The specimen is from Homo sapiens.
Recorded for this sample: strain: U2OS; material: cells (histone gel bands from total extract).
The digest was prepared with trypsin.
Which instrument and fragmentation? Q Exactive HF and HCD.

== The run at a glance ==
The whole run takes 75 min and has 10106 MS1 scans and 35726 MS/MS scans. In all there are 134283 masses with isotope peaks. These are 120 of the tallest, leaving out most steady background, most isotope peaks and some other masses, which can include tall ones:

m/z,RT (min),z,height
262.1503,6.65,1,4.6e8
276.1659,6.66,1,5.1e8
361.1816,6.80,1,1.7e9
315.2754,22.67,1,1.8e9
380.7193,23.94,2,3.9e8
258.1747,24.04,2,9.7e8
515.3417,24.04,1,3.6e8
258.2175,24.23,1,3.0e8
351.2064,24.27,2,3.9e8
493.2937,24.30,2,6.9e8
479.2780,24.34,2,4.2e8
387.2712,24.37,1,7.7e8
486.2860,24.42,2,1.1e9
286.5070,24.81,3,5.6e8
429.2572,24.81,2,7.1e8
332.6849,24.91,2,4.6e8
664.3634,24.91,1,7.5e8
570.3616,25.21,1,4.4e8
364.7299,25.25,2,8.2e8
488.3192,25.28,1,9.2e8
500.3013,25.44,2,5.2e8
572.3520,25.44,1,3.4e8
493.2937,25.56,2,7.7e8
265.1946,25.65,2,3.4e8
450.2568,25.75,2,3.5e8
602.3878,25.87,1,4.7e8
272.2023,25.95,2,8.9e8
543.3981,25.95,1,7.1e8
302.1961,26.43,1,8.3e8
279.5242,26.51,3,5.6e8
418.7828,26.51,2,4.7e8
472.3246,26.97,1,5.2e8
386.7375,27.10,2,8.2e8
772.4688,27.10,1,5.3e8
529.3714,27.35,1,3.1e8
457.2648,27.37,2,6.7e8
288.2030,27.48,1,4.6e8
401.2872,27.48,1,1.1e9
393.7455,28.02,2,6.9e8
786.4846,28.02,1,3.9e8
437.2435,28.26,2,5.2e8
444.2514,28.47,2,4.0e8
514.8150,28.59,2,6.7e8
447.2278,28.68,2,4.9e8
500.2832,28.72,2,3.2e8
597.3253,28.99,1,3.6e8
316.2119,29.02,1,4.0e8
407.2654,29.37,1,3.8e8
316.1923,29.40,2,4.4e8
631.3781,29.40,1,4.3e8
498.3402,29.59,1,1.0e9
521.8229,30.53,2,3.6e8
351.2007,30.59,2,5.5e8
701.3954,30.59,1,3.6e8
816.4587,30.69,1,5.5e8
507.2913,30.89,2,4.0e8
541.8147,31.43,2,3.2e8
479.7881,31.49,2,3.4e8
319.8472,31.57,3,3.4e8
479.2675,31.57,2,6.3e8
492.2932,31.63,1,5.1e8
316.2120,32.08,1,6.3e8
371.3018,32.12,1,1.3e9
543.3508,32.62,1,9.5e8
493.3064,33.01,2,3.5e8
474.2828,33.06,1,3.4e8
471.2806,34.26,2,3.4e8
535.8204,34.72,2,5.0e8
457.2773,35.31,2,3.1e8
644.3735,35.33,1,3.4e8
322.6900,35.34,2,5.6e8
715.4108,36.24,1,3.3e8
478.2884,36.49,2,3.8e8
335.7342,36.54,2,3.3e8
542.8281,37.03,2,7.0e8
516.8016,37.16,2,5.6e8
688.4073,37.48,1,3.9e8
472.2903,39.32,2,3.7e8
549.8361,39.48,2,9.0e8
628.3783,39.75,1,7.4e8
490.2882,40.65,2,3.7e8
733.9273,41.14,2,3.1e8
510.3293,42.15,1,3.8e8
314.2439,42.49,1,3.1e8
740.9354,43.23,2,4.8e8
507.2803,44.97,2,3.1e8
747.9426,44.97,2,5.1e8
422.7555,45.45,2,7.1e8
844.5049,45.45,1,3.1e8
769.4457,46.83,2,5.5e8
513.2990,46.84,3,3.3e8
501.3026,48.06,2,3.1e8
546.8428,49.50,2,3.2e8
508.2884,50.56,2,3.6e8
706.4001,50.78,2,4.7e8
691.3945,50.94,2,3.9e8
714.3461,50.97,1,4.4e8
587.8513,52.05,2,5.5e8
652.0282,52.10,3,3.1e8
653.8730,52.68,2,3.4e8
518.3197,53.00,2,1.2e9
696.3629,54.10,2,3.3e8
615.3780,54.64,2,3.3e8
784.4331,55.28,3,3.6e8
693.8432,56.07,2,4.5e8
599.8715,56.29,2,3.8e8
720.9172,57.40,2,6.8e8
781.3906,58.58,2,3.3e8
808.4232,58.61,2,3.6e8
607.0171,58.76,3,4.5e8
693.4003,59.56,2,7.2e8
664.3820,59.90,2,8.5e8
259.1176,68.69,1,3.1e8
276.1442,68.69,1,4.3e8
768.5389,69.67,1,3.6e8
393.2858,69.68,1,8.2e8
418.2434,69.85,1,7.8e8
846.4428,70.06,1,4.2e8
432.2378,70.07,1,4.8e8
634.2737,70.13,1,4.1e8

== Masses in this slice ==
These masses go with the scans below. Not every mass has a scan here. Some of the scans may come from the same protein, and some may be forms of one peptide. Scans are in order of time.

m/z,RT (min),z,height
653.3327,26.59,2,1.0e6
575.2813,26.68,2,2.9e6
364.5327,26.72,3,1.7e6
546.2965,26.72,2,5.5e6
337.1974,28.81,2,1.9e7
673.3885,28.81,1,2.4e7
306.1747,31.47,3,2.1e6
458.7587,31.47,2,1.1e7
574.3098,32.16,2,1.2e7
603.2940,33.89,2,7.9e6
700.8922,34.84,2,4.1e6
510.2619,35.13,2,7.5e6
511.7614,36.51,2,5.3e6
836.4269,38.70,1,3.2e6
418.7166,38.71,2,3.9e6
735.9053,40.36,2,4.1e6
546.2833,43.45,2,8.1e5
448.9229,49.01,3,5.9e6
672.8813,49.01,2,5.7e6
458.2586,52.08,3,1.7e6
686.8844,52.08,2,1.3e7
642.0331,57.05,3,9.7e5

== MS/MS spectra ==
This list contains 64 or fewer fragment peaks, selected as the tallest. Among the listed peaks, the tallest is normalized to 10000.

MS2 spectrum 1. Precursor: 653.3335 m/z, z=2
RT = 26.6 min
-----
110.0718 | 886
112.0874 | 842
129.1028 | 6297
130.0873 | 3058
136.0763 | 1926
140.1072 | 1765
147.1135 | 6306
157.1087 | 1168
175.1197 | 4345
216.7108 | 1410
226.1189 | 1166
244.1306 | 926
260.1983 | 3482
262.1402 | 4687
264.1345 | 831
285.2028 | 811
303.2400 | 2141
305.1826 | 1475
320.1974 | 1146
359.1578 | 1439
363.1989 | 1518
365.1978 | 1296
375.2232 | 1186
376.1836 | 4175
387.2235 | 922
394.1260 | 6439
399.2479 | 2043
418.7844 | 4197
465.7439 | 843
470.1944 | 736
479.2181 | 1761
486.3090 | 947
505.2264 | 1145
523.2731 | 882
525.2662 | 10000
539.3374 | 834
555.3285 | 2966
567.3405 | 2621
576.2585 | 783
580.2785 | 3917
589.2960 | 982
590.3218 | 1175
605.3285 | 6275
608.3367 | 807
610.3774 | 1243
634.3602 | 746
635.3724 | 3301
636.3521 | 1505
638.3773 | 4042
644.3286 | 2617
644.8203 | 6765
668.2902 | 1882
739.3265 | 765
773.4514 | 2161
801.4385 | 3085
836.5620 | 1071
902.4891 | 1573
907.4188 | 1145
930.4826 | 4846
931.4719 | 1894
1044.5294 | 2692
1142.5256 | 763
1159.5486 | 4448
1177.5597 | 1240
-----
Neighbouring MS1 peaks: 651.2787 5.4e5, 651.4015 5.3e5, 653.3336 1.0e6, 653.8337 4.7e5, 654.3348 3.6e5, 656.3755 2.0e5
Rank 1: RKNPAAYENDK
Estimated probability: 99%
Protein: Cytochrome b-c1 complex subunit 8 (UQCRQ, O14949)
Annotation: 112.0874 immonium R-17, 129.1028 y1-18, 130.0873 y1-17, 136.0763 immonium Y, 147.1135 y1, 244.1306 y2-18, 262.1402 y2, 285.2028 b2, 359.1578 y3-17, 376.1836 y3, 399.2479 b3, 465.7439 b8^2+, 505.2264 y4, 567.3405 b5, 580.2785 b10^2+, 610.3774 a6, 638.3773 b6, 644.3286 parent-18^2+, 644.8203 parent-17^2+, 668.2902 y5, 739.3265 y6, 801.4385 b7, 902.4891 a8, 907.4188 y8, 930.4826 b8, 1044.5294 b9, 1142.5256 b10-17, 1159.5486 b10

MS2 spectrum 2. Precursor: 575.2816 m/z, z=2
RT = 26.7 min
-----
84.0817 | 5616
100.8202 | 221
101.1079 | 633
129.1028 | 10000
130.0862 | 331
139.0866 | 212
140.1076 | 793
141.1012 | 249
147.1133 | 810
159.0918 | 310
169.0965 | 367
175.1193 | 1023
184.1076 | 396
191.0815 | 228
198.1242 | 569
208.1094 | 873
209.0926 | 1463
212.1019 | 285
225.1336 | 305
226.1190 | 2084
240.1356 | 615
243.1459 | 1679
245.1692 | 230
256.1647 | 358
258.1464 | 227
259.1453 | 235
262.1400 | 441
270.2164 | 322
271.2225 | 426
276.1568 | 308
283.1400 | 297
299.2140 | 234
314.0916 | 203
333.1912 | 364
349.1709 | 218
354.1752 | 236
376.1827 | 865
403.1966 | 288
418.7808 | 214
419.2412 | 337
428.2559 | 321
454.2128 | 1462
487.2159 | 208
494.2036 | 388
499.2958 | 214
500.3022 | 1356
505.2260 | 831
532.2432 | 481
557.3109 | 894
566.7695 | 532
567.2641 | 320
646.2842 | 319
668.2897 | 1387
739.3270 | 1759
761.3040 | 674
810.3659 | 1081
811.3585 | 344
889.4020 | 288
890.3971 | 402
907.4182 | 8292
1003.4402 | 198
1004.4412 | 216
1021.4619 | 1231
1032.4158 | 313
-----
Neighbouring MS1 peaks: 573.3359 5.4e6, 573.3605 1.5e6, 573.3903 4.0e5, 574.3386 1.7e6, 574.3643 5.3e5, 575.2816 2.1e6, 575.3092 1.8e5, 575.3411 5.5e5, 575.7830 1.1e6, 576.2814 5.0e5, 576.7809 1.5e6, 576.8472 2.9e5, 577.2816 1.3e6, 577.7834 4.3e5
Against scan 1, the neutral mass is about 156.10 Da lighter. Recurring here: that scan's y1, y2, y3, y4, y5, y6 and y8. Shifted by that mass: scan 1's b3 to 243.1459 (b2 here).
Rank 1: KNPAAYENDK
Estimated probability: 99%
Protein: Cytochrome b-c1 complex subunit 8 (UQCRQ, O14949)
Annotation: 84.0817 immonium K-17, 101.1079 a1, 129.1028 y1-18, 130.0862 y1-17, 141.1012 int PA-28, 147.1133 y1, 169.0965 int PA, 184.1076 int NP-28, 212.1019 int NP, 225.1336 b2-18, 226.1190 b2-17, 240.1356 int PAA, 243.1459 b2, 262.1400 y2, 283.1400 int NPA, 354.1752 int NPAA, 376.1827 y3, 403.1966 int PAAY, 454.2128 y8^2+, 487.2159 y4-18, 505.2260 y4, 532.2432 int PAAYE, 566.7695 parent-17^2+, 646.2842 int PAAYEN, 668.2897 y5, 739.3270 y6, 810.3659 y7, 889.4020 y8-18, 890.3971 y8-17, 907.4182 y8, 1004.4412 y9-17, 1021.4619 y9

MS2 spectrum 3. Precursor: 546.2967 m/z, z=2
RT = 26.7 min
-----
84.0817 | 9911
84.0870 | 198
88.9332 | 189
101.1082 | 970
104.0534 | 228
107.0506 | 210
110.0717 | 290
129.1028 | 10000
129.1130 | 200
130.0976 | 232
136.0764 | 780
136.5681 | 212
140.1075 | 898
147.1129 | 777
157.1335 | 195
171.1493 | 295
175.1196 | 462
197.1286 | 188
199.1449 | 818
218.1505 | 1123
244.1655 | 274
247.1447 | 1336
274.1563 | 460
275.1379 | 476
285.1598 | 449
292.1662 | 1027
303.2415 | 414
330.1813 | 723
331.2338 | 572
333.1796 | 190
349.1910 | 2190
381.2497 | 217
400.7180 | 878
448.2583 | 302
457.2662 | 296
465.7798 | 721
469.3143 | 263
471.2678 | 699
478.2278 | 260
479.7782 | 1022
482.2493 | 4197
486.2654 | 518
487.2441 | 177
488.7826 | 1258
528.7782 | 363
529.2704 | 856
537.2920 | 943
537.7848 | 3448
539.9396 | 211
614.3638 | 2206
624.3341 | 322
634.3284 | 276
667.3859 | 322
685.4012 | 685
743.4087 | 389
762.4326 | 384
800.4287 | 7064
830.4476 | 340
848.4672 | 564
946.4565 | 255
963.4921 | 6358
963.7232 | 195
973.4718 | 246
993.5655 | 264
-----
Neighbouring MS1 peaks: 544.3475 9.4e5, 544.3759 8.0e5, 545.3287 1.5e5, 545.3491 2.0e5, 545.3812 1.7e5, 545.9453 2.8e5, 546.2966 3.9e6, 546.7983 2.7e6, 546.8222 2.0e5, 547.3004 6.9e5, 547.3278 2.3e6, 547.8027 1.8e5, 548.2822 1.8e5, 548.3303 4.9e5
Rank 1: KYGEKRPVD
Estimated probability: 99%
Protein: Ubiquitin-conjugating enzyme E2 L3 (UBE2L3, P68036) (or a close relative)
Annotation: 84.0817 immonium K-17, 101.1082 a1, 129.1130 immonium R, 136.0764 immonium Y, 197.1286 int PV, 274.1563 b2-18, 275.1379 b2-17, 292.1662 b2, 349.1910 b3, 400.7180 y7^2+, 471.2678 b8-17^2+, 478.2278 b4, 479.7782 b8^2+, 482.2493 y8^2+, 486.2654 y4, 537.2920 parent-18^2+, 537.7848 parent-17^2+, 614.3638 y5, 743.4087 y6, 762.4326 b6, 800.4287 y7, 946.4565 y8-17, 963.4921 y8

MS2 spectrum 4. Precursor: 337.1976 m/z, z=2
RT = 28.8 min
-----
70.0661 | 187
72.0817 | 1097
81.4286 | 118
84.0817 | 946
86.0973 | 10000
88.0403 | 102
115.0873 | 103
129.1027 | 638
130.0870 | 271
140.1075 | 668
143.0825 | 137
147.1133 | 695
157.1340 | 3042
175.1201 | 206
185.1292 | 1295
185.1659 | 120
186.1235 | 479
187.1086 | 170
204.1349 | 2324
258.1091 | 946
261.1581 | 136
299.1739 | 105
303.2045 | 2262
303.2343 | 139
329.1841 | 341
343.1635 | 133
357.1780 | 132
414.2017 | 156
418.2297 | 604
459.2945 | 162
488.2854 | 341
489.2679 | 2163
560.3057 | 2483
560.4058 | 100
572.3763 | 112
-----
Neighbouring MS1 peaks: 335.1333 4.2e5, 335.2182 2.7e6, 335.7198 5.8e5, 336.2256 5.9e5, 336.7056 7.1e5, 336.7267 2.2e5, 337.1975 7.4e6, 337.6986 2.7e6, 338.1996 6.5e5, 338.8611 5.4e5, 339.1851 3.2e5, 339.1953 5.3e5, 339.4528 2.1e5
Rank 1: LAADVGK
Estimated probability: 99%
Protein: ADP/ATP translocase 2 (SLC25A5, P05141) (or a close relative)
Annotation: 72.0817 immonium V, 84.0817 immonium K-17, 86.0973 immonium L/I, 88.0403 immonium D, 115.0873 int AA-28, 129.1027 y1-18, 130.0870 y1-17, 143.0825 int AA, 147.1133 y1, 157.1340 a2, 185.1292 b2, 186.1235 y2-18, 187.1086 y2-17, 204.1349 y2, 258.1091 int AAD, 303.2045 y3, 343.1635 int ADVG, 357.1780 int AADV, 418.2297 y4, 489.2679 y5, 560.3057 y6

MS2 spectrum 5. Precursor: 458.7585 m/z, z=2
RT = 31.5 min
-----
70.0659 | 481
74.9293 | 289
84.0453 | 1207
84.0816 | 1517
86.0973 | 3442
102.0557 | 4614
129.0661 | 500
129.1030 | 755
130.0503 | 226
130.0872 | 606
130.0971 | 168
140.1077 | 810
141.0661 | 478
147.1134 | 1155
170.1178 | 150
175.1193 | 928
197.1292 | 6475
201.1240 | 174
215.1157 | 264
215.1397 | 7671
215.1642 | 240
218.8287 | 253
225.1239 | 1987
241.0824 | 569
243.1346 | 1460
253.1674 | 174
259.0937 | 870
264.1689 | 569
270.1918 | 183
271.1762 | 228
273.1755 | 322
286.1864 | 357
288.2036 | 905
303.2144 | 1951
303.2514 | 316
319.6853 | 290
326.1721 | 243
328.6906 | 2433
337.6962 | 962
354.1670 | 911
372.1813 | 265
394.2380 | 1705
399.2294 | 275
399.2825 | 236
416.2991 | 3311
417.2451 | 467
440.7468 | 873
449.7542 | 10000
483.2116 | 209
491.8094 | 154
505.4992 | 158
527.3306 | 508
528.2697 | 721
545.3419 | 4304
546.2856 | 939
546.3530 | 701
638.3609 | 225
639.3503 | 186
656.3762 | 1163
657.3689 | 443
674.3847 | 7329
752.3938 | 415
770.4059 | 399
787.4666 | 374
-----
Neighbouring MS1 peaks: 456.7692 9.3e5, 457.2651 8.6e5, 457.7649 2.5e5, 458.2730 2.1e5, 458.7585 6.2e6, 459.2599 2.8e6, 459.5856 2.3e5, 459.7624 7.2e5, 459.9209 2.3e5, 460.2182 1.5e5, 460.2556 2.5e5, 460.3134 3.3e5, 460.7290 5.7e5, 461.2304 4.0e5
Rank 1: ELEEIRK
Estimated probability: 85%
Other candidates: ELEELRK 10%
Mass alone cannot separate the I and L versions.
Protein: Ubiquitin-conjugating enzyme E2 L3 (UBE2L3, P68036) (or a close relative)
Annotation for the leading candidate: 84.0453 immonium E-18, 84.0816 immonium K-17, 86.0973 immonium L/I, 102.0557 a1, 129.1030 y1-18, 130.0872 y1-17, 147.1134 y1, 215.1397 a2, 225.1239 b2-18, 241.0824 int EE-18, 243.1346 b2, 259.0937 int EE, 264.1689 y4-18^2+, 270.1918 int IR, 273.1755 y4^2+, 286.1864 y2-17, 303.2144 y2, 328.6906 y5-18^2+, 337.6962 y5^2+, 354.1670 b3-18, 372.1813 b3, 394.2380 y6^2+, 416.2991 y3, 449.7542 parent-18^2+, 483.2116 b4-18, 527.3306 y4-18, 545.3419 y4, 656.3762 y5-18, 674.3847 y5, 752.3938 b6-18, 770.4059 b6, 787.4666 y6

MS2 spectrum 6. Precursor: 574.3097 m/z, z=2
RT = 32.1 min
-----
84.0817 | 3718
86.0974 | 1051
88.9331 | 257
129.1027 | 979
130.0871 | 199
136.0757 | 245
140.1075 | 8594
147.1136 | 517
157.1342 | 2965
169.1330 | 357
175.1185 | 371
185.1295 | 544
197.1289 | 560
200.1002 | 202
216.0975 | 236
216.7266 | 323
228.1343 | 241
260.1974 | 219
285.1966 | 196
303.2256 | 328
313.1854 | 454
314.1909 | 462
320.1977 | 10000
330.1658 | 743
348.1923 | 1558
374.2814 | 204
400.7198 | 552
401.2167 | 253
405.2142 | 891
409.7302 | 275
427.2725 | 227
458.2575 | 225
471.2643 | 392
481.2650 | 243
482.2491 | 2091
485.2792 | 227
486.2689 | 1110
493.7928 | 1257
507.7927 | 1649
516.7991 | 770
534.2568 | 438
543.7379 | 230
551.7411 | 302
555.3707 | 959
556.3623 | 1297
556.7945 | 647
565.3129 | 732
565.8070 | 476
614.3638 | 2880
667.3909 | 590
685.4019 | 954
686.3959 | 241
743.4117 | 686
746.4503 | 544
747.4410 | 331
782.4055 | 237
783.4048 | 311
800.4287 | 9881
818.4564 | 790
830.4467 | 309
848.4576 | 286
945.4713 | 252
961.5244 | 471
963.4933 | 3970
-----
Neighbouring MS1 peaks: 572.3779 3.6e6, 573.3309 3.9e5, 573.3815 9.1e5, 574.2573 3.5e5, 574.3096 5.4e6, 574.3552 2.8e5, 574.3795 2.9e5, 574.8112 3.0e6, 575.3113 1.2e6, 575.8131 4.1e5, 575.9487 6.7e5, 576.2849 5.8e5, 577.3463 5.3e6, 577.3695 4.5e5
Compared with scan 3, the neutral mass is about 56.03 Da heavier. The peaks in common include that scan's y4, y5, y6, y7, y7^2+, y8 and y8^2+. Shifted by that mass, divided by the ion's charge: that scan's b2 to 348.1923, b3 to 405.2142, b4 to 534.2568, b6 to 818.4564, b8^2+ to 507.7927.
Rank 1: K[Propionyl]YGEKRPVD
Estimated probability: 75%
Other candidates: [Propionyl]-KYGEKRPVD 15%
The site of the modification is ambiguous.
Protein: Ubiquitin-conjugating enzyme E2 L3 (UBE2L3, P68036) (or a close relative)
Annotation for the leading candidate: 84.0817 immonium K-17, 136.0757 immonium Y, 157.1342 a1, 169.1330 int PV-28, 197.1289 int PV, 320.1977 a2, 330.1658 y3, 348.1923 b2, 400.7198 y7^2+, 401.2167 b6-17^2+, 405.2142 b3, 409.7302 b6^2+, 458.2575 b7^2+, 482.2491 y8^2+, 486.2689 y4, 507.7927 b8^2+, 534.2568 b4, 614.3638 y5, 743.4117 y6, 783.4048 y7-17, 800.4287 y7, 818.4564 b6, 945.4713 y8-18, 963.4933 y8

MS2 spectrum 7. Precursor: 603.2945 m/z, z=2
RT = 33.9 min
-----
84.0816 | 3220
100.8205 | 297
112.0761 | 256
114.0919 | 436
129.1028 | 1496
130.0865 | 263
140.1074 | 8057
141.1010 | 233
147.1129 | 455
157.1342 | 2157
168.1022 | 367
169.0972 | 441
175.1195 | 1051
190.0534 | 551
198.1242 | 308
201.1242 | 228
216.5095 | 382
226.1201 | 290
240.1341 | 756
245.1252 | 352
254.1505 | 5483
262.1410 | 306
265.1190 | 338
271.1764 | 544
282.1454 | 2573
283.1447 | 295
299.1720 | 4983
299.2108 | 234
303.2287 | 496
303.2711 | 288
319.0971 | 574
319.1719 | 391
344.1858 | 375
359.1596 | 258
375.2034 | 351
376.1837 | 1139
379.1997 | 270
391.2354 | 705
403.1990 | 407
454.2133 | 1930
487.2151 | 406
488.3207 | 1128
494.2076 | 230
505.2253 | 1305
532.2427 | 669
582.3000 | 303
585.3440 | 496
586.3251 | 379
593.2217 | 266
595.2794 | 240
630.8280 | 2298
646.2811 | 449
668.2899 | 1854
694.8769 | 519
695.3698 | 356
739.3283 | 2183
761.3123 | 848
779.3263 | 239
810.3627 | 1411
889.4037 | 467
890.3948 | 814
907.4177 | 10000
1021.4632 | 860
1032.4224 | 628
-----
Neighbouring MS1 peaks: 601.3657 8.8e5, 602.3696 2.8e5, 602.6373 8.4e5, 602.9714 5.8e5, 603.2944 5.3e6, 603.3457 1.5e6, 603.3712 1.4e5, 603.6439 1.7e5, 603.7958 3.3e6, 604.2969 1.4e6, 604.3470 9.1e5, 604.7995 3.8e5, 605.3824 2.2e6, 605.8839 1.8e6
Against scan 2, the neutral mass is about 56.03 Da heavier. Shared peaks include scan 2's y3, y4, y5, y6, y7, y8, y8^2+ and y9. Shifted by that mass: that scan's b2 to 299.1720.
Rank 1: K[Propionyl]NPAAYENDK
Estimated probability: 90%
Protein: Cytochrome b-c1 complex subunit 8 (UQCRQ, O14949)
Annotation: 84.0816 immonium K-17, 129.1028 y1-18, 130.0865 y1-17, 141.1010 int PA-28, 147.1129 y1, 157.1342 a1, 169.0972 int PA, 240.1341 int PAA, 262.1410 y2, 271.1764 a2, 282.1454 b2-17, 299.1720 b2, 359.1596 y3-17, 376.1837 y3, 379.1997 b3-17, 403.1990 int PAAY, 454.2133 y8^2+, 487.2151 y4-18, 505.2253 y4, 532.2427 int PAAYE, 646.2811 int PAAYEN, 668.2899 y5, 739.3283 y6, 810.3627 y7, 889.4037 y8-18, 890.3948 y8-17, 907.4177 y8, 1021.4632 y9

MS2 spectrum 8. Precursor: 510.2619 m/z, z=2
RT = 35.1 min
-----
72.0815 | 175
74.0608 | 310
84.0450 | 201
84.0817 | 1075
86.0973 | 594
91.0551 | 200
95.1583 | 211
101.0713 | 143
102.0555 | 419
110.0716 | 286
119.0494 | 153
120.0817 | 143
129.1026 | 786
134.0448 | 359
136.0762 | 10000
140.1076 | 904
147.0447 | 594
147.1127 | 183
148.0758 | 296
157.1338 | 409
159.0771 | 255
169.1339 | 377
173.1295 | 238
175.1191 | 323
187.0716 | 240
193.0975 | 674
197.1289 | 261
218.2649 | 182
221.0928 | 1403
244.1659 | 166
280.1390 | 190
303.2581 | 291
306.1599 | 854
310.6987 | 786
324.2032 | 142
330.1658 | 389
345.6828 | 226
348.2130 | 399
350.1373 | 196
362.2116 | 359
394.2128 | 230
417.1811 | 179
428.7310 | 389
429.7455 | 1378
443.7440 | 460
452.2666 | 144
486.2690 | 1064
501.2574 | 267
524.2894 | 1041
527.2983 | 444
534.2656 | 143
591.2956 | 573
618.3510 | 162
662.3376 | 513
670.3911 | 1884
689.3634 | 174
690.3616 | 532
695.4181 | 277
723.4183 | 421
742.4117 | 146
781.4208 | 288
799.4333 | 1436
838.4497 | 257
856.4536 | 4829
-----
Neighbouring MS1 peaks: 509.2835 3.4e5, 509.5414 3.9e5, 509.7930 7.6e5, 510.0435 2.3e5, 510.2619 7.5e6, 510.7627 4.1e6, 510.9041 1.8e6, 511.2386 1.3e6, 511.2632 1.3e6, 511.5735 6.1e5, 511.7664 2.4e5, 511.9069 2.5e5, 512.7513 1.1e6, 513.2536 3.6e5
Against scan 3, this peptide measures about 72.07 Da lighter. Recurring here: scan 3's y4. Moved by the same mass, divided by the ion's charge: scan 3's b6 to 690.3616 (b5 here), b8^2+ to 443.7440 (b7^2+ here).
Rank 1: YGEK[Propionyl]RPVD
Estimated probability: 90%
Protein: Ubiquitin-conjugating enzyme E2 L3 (UBE2L3, P68036) (or a close relative)
Annotation: 72.0815 immonium V, 84.0450 immonium E-18, 102.0555 immonium E, 134.0448 y1, 136.0762 immonium Y, 159.0771 int GE-28, 169.1339 int PV-28, 187.0716 int GE, 193.0975 a2, 197.1289 int PV, 221.0928 b2, 330.1658 y3, 345.6828 b5^2+, 350.1373 b3, 394.2128 b6^2+, 428.7310 y7^2+, 443.7440 b7^2+, 486.2690 y4, 501.2574 parent-18^2+, 527.2983 int GEK[Propionyl]R, 670.3911 y5, 690.3616 b5, 781.4208 y6-18, 799.4333 y6, 838.4497 y7-18, 856.4536 y7

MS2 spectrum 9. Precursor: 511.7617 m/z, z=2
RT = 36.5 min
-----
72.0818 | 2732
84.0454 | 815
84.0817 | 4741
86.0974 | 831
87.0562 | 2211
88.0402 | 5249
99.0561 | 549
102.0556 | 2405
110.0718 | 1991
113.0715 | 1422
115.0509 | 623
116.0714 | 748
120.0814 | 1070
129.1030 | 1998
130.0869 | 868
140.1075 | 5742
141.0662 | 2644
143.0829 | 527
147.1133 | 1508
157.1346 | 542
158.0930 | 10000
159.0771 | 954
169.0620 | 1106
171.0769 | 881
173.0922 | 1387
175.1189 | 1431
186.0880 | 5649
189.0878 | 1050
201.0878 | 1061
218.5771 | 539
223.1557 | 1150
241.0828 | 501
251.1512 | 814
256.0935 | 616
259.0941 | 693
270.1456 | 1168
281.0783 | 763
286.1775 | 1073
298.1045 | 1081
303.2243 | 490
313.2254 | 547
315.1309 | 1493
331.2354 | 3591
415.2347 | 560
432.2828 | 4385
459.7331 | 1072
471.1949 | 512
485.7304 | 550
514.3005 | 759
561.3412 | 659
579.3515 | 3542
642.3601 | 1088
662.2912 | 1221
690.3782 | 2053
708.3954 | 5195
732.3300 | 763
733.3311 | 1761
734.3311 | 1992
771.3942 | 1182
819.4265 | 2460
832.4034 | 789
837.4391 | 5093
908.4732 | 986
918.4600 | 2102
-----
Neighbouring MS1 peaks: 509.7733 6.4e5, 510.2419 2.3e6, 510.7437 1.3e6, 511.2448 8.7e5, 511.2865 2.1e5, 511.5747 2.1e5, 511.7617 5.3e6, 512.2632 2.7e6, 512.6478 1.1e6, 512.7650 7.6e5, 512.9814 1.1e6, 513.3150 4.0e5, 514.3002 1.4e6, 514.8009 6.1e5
Rank 1: NAEEFTK[Propionyl]K
Estimated probability: 90%
Protein: Ubiquitin-conjugating enzyme E2 L3 (UBE2L3, P68036) (or a close relative)
Annotation: 84.0454 immonium E-18, 84.0817 immonium K-17, 87.0562 a1, 102.0556 immonium E, 120.0814 immonium F, 129.1030 y1-18, 130.0869 y1-17, 147.1133 y1, 158.0930 a2, 169.0620 b2-17, 173.0922 int AE-28, 186.0880 b2, 201.0878 int AE, 241.0828 int EE-18, 259.0941 int EE, 286.1775 int TK[Propionyl], 298.1045 b3-17, 313.2254 y2-18, 315.1309 b3, 331.2354 y2, 432.2828 y3, 561.3412 y4-18, 579.3515 y4, 690.3782 y5-18, 708.3954 y5, 819.4265 y6-18, 837.4391 y6, 908.4732 y7

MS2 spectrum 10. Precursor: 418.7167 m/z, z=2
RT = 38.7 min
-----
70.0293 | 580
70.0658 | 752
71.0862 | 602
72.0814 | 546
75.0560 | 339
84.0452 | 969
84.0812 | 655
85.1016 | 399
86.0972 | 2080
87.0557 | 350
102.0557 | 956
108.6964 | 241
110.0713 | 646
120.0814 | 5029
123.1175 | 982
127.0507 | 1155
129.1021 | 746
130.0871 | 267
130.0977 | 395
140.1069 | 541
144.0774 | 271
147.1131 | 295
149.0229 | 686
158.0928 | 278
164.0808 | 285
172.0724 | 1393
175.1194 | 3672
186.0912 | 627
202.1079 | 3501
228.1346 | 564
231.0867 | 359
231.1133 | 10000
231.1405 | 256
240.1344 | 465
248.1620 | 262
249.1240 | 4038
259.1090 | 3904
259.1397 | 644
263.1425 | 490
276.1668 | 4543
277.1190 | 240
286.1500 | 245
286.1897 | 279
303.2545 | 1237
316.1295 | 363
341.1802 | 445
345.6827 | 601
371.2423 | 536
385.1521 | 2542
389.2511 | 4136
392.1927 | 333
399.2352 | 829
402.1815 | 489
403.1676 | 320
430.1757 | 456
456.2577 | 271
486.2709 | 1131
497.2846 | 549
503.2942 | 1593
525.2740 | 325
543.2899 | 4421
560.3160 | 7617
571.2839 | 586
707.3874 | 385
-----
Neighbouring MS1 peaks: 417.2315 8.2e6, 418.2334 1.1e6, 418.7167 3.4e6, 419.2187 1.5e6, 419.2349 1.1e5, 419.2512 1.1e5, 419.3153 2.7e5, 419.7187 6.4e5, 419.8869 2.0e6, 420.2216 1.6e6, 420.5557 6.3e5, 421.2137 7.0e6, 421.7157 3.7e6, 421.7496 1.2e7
Rank 1: EFGNLTR
Estimated probability: 99%
Protein: Cytochrome b-c1 complex subunit 8 (UQCRQ, O14949)
Annotation: 84.0452 immonium E-18, 86.0972 immonium L/I, 87.0557 immonium N, 102.0557 a1, 120.0814 immonium F, 144.0774 int GN-28, 158.0928 y1-17, 172.0724 int GN, 175.1194 y1, 228.1346 int NL, 249.1240 a2, 259.1090 b2-18, 259.1397 y2-17, 276.1668 y2, 277.1190 b2, 316.1295 b3-18, 345.6827 y6-17^2+, 371.2423 y3-18, 389.2511 y3, 430.1757 b4-18, 486.2709 y4-17, 503.2942 y4, 543.2899 y5-17, 560.3160 y5, 707.3874 y6

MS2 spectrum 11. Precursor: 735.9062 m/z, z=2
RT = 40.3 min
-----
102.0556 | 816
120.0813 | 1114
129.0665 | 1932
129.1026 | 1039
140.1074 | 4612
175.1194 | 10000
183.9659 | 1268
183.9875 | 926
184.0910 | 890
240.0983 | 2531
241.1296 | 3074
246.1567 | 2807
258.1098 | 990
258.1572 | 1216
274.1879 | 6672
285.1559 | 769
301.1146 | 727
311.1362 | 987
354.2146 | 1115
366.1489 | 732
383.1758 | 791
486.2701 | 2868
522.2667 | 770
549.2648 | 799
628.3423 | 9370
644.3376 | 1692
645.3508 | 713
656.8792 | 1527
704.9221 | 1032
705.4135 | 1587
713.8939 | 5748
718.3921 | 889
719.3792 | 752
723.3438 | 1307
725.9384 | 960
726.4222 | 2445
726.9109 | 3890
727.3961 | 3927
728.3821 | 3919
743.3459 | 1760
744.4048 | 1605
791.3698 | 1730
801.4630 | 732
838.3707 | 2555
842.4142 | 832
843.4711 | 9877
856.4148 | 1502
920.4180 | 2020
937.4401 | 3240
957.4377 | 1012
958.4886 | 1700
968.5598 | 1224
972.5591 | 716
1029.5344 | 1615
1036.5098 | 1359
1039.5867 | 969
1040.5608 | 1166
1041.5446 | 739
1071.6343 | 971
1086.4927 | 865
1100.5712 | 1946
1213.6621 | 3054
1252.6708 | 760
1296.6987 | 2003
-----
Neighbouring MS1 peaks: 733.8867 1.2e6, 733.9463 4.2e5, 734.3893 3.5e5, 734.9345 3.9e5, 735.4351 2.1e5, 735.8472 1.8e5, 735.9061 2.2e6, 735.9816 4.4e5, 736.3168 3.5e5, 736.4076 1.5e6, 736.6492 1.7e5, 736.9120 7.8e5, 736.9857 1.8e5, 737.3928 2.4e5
Rank 1: TRLAADVGK[Propionyl]AGAER
Estimated probability: 90%
Protein: ADP/ATP translocase 2 (SLC25A5, P05141)
Annotation: 102.0556 immonium E, 129.0665 int AG, 175.1194 y1, 241.1296 b2-17, 258.1098 int AAD, 258.1572 b2, 354.2146 b3-17, 628.3423 b6, 726.9109 parent-18^2+, 727.3961 b7, 744.4048 y7, 843.4711 y8, 958.4886 y9, 968.5598 b9, 1029.5344 y10, 1039.5867 b10, 1100.5712 y11, 1213.6621 y12, 1296.6987 b13

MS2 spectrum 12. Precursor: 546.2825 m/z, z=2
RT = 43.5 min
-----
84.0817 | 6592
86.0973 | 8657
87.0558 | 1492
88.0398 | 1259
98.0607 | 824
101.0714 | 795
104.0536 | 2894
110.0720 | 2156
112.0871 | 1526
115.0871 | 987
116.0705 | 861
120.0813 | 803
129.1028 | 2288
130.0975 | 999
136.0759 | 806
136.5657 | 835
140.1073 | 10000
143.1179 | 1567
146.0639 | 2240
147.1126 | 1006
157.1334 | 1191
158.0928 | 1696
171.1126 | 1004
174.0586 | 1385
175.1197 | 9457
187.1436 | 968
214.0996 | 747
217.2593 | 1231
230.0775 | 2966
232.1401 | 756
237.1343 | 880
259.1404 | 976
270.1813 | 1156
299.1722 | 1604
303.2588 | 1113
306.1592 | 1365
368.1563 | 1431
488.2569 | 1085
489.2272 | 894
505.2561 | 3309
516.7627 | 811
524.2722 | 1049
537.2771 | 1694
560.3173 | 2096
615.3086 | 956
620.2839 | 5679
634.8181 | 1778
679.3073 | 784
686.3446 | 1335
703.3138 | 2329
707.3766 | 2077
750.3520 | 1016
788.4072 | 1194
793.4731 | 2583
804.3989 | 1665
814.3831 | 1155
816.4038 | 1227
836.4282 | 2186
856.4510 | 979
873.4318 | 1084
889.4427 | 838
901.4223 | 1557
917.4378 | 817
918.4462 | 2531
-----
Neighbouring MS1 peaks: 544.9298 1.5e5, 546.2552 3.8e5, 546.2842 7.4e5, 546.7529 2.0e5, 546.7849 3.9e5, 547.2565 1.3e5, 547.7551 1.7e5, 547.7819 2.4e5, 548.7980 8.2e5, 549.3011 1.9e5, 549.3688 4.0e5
Relative to scan 10, the neutral mass is about 255.13 Da heavier. The peaks in common include that scan's y1, y5 and y6.
Rank 1: [Acetyl]-GREFGNLTR
Estimated probability: 99%
Protein: Cytochrome b-c1 complex subunit 8 (UQCRQ, O14949)
Annotation: 86.0973 immonium L/I, 87.0558 immonium N, 112.0871 immonium R-17, 120.0813 immonium F, 158.0928 y1-17, 175.1197 y1, 259.1404 y2-17, 368.1563 b3-17, 488.2569 y8-17^2+, 537.2771 parent-18^2+, 560.3173 y5, 703.3138 b6, 707.3766 y6, 788.4072 a7, 816.4038 b7, 836.4282 y7, 917.4378 b8

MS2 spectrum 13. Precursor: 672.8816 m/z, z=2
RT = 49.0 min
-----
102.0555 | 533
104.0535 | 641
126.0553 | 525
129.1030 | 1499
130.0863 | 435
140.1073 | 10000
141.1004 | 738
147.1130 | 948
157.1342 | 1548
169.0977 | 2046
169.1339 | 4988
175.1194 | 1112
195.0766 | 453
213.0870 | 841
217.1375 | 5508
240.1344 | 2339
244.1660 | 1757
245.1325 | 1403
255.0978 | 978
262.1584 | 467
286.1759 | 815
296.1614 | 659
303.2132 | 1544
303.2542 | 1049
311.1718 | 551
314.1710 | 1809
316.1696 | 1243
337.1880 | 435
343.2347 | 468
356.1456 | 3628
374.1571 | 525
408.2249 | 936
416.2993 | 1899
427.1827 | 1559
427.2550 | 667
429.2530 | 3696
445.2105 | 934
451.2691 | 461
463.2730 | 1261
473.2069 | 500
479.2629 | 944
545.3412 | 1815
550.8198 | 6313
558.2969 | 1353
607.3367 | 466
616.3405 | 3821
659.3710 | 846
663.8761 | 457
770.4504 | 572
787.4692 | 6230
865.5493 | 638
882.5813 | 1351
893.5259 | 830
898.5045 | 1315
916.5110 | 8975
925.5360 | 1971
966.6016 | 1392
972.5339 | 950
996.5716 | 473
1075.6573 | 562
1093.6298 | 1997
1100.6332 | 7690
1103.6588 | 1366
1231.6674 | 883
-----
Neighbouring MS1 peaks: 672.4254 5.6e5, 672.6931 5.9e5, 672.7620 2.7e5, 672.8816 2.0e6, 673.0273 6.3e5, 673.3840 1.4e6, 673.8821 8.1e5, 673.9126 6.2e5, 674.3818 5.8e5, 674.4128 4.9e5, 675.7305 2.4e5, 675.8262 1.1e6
Against scan 5, the neutral mass is about 428.25 Da heavier. The peaks in common include that scan's y1, y2, y3, y4 and y6.
Rank 1: LMK[Propionyl]ELEEIRK
Estimated probability: 90%
Protein: Ubiquitin-conjugating enzyme E2 L3 (UBE2L3, P68036) (or a close relative)
Annotation: 102.0555 immonium E, 104.0535 immonium M, 129.1030 y1-18, 130.0863 y1-17, 147.1130 y1, 217.1375 a2, 245.1325 b2, 286.1759 int K[Propionyl]E-28, 296.1614 int K[Propionyl]E-18, 303.2132 y2, 314.1710 int K[Propionyl]E, 316.1696 int MK[Propionyl], 416.2993 y3, 427.2550 int K[Propionyl]EL, 429.2530 b3, 445.2105 int MK[Propionyl]E, 545.3412 y4, 550.8198 y8^2+, 558.2969 b4, 607.3367 y9-18^2+, 616.3405 y9^2+, 663.8761 parent-18^2+, 787.4692 y6, 898.5045 y7-18, 916.5110 y7, 1100.6332 y8, 1231.6674 y9

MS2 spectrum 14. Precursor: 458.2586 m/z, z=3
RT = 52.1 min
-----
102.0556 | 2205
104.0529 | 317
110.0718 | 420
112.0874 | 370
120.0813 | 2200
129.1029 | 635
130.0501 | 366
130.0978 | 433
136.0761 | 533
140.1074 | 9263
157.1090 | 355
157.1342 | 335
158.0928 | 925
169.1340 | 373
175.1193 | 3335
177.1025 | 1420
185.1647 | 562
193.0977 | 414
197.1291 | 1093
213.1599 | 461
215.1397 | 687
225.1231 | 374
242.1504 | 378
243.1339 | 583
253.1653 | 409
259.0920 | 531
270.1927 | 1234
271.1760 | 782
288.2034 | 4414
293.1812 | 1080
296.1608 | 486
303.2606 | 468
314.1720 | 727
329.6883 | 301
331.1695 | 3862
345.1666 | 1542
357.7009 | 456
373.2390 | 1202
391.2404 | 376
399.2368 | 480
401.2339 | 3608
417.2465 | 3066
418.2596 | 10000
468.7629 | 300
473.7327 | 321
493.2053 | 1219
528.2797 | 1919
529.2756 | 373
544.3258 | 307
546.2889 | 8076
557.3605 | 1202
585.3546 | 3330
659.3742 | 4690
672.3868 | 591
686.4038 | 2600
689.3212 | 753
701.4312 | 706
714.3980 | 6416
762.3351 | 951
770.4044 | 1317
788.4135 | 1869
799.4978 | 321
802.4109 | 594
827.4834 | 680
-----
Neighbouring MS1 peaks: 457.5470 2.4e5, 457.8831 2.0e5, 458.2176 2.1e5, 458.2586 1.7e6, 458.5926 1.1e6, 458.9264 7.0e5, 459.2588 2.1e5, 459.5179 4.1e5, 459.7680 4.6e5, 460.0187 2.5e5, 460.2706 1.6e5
Rank 1: RLMK[Propionyl]ELEEIR
Estimated probability: 90%
Protein: Ubiquitin-conjugating enzyme E2 L3 (UBE2L3, P68036) (or a close relative)
Annotation: 102.0556 immonium E, 104.0529 immonium M, 112.0874 immonium R-17, 157.1090 y1-18, 158.0928 y1-17, 175.1193 y1, 215.1397 int EL-28, 225.1231 int EL-18, 243.1339 int EL, 253.1653 b2-17, 259.0920 int EE, 270.1927 b2, 271.1760 y2-17, 288.2034 y2, 293.1812 b4^2+, 296.1608 int K[Propionyl]E-18, 314.1720 int K[Propionyl]E, 357.7009 b5^2+, 373.2390 a3, 399.2368 y3-18, 401.2339 b3, 417.2465 y3, 528.2797 y4-18, 546.2889 y4, 557.3605 a4, 585.3546 b4, 659.3742 y5, 686.4038 a5, 714.3980 b5, 770.4044 y6-18, 788.4135 y6, 827.4834 b6

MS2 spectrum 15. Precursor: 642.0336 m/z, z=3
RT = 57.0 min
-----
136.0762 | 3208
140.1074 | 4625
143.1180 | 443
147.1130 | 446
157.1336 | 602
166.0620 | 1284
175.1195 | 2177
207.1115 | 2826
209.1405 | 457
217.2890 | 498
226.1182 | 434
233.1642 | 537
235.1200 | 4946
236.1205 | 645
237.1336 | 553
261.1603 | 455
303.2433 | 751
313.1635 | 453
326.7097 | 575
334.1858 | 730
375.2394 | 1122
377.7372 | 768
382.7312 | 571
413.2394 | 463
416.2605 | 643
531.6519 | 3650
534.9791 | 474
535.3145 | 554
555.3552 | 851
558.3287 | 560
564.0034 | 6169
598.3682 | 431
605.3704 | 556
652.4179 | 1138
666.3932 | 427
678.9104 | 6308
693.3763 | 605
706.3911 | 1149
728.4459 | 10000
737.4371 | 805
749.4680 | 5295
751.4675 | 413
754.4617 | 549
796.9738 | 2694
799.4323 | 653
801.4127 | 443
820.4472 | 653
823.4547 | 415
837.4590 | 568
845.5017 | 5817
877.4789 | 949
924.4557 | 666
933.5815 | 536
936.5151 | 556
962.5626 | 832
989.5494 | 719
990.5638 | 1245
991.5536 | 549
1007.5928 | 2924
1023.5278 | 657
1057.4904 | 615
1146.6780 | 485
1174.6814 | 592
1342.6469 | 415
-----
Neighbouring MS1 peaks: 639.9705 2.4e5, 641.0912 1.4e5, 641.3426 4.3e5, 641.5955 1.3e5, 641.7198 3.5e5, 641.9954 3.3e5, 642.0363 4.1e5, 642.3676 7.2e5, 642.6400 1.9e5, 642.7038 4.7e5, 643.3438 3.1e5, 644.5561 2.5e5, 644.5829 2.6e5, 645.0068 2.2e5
Rank 1: AYPHVFTK[Propionyl]GIPNVLRR
Estimated probability: 35%
Protein: Cytochrome b-c1 complex subunit 8 (UQCRQ, O14949), if the peptide is right
Annotation: 136.0762 immonium Y, 175.1195 y1, 207.1115 a2, 334.1858 int PHV, 377.7372 y6^2+, 531.6519 y13^3+, 564.0034 y14^3+, 605.3704 y10^2+, 678.9104 y11^2+, 728.4459 y12^2+, 737.4371 y6-17, 754.4617 y6, 796.9738 y13^2+, 845.5017 y14^2+

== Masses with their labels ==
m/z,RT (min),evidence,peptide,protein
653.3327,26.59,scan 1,RKNPAAYENDK,UQCRQ
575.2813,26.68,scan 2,KNPAAYENDK,UQCRQ
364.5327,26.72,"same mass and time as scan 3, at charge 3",KYGEKRPVD,UBE2L3 (or a close relative)
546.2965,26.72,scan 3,KYGEKRPVD,UBE2L3 (or a close relative)
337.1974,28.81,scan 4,LAADVGK,SLC25A5 (or a close relative)
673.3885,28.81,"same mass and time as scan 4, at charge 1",LAADVGK,SLC25A5 (or a close relative)
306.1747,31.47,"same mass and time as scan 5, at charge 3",ELEEIRK,UBE2L3 (or a close relative)
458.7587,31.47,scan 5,ELEEIRK,UBE2L3 (or a close relative)
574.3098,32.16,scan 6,K[Propionyl]YGEKRPVD (site uncertain),UBE2L3 (or a close relative)
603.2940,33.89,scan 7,K[Propionyl]NPAAYENDK,UQCRQ
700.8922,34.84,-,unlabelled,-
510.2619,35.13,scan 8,YGEK[Propionyl]RPVD,UBE2L3 (or a close relative)
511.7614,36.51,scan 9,NAEEFTK[Propionyl]K,UBE2L3 (or a close relative)
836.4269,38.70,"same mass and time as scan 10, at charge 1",EFGNLTR,UQCRQ
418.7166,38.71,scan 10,EFGNLTR,UQCRQ
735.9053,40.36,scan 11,TRLAADVGK[Propionyl]AGAER,SLC25A5
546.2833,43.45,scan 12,[Acetyl]-GREFGNLTR,UQCRQ
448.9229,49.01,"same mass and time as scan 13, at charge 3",LMK[Propionyl]ELEEIRK,UBE2L3 (or a close relative)
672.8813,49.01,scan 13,LMK[Propionyl]ELEEIRK,UBE2L3 (or a close relative)
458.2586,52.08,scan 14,RLMK[Propionyl]ELEEIR,UBE2L3 (or a close relative)
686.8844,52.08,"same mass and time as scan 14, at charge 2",RLMK[Propionyl]ELEEIR,UBE2L3 (or a close relative)
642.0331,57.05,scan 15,AYPHVFTK[Propionyl]GIPNVLRR (only a guess),"UQCRQ, if the peptide is right"

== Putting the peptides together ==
- Scans 1, 2, 7, 10 and 12: 4 peptides of Cytochrome b-c1 complex subunit 8 (UQCRQ, O14949). These scans cover residues 2-10 and 72-82 of its 82 residues. Scan 15 may belong here too.
- Scans 3, 5, 6, 8, 9, 13 and 14: 6 peptides of Ubiquitin-conjugating enzyme E2 L3 (UBE2L3, P68036). These scans cover residues 6-16 and 139-154 of its 154 residues. Each could also come from a close relative.
- Scans 4 and 11: 2 peptides of ADP/ATP translocase 2 (SLC25A5, P05141). These scans cover residues 139-152 of its 298 residues. 1 of the peptides could also come from a close relative.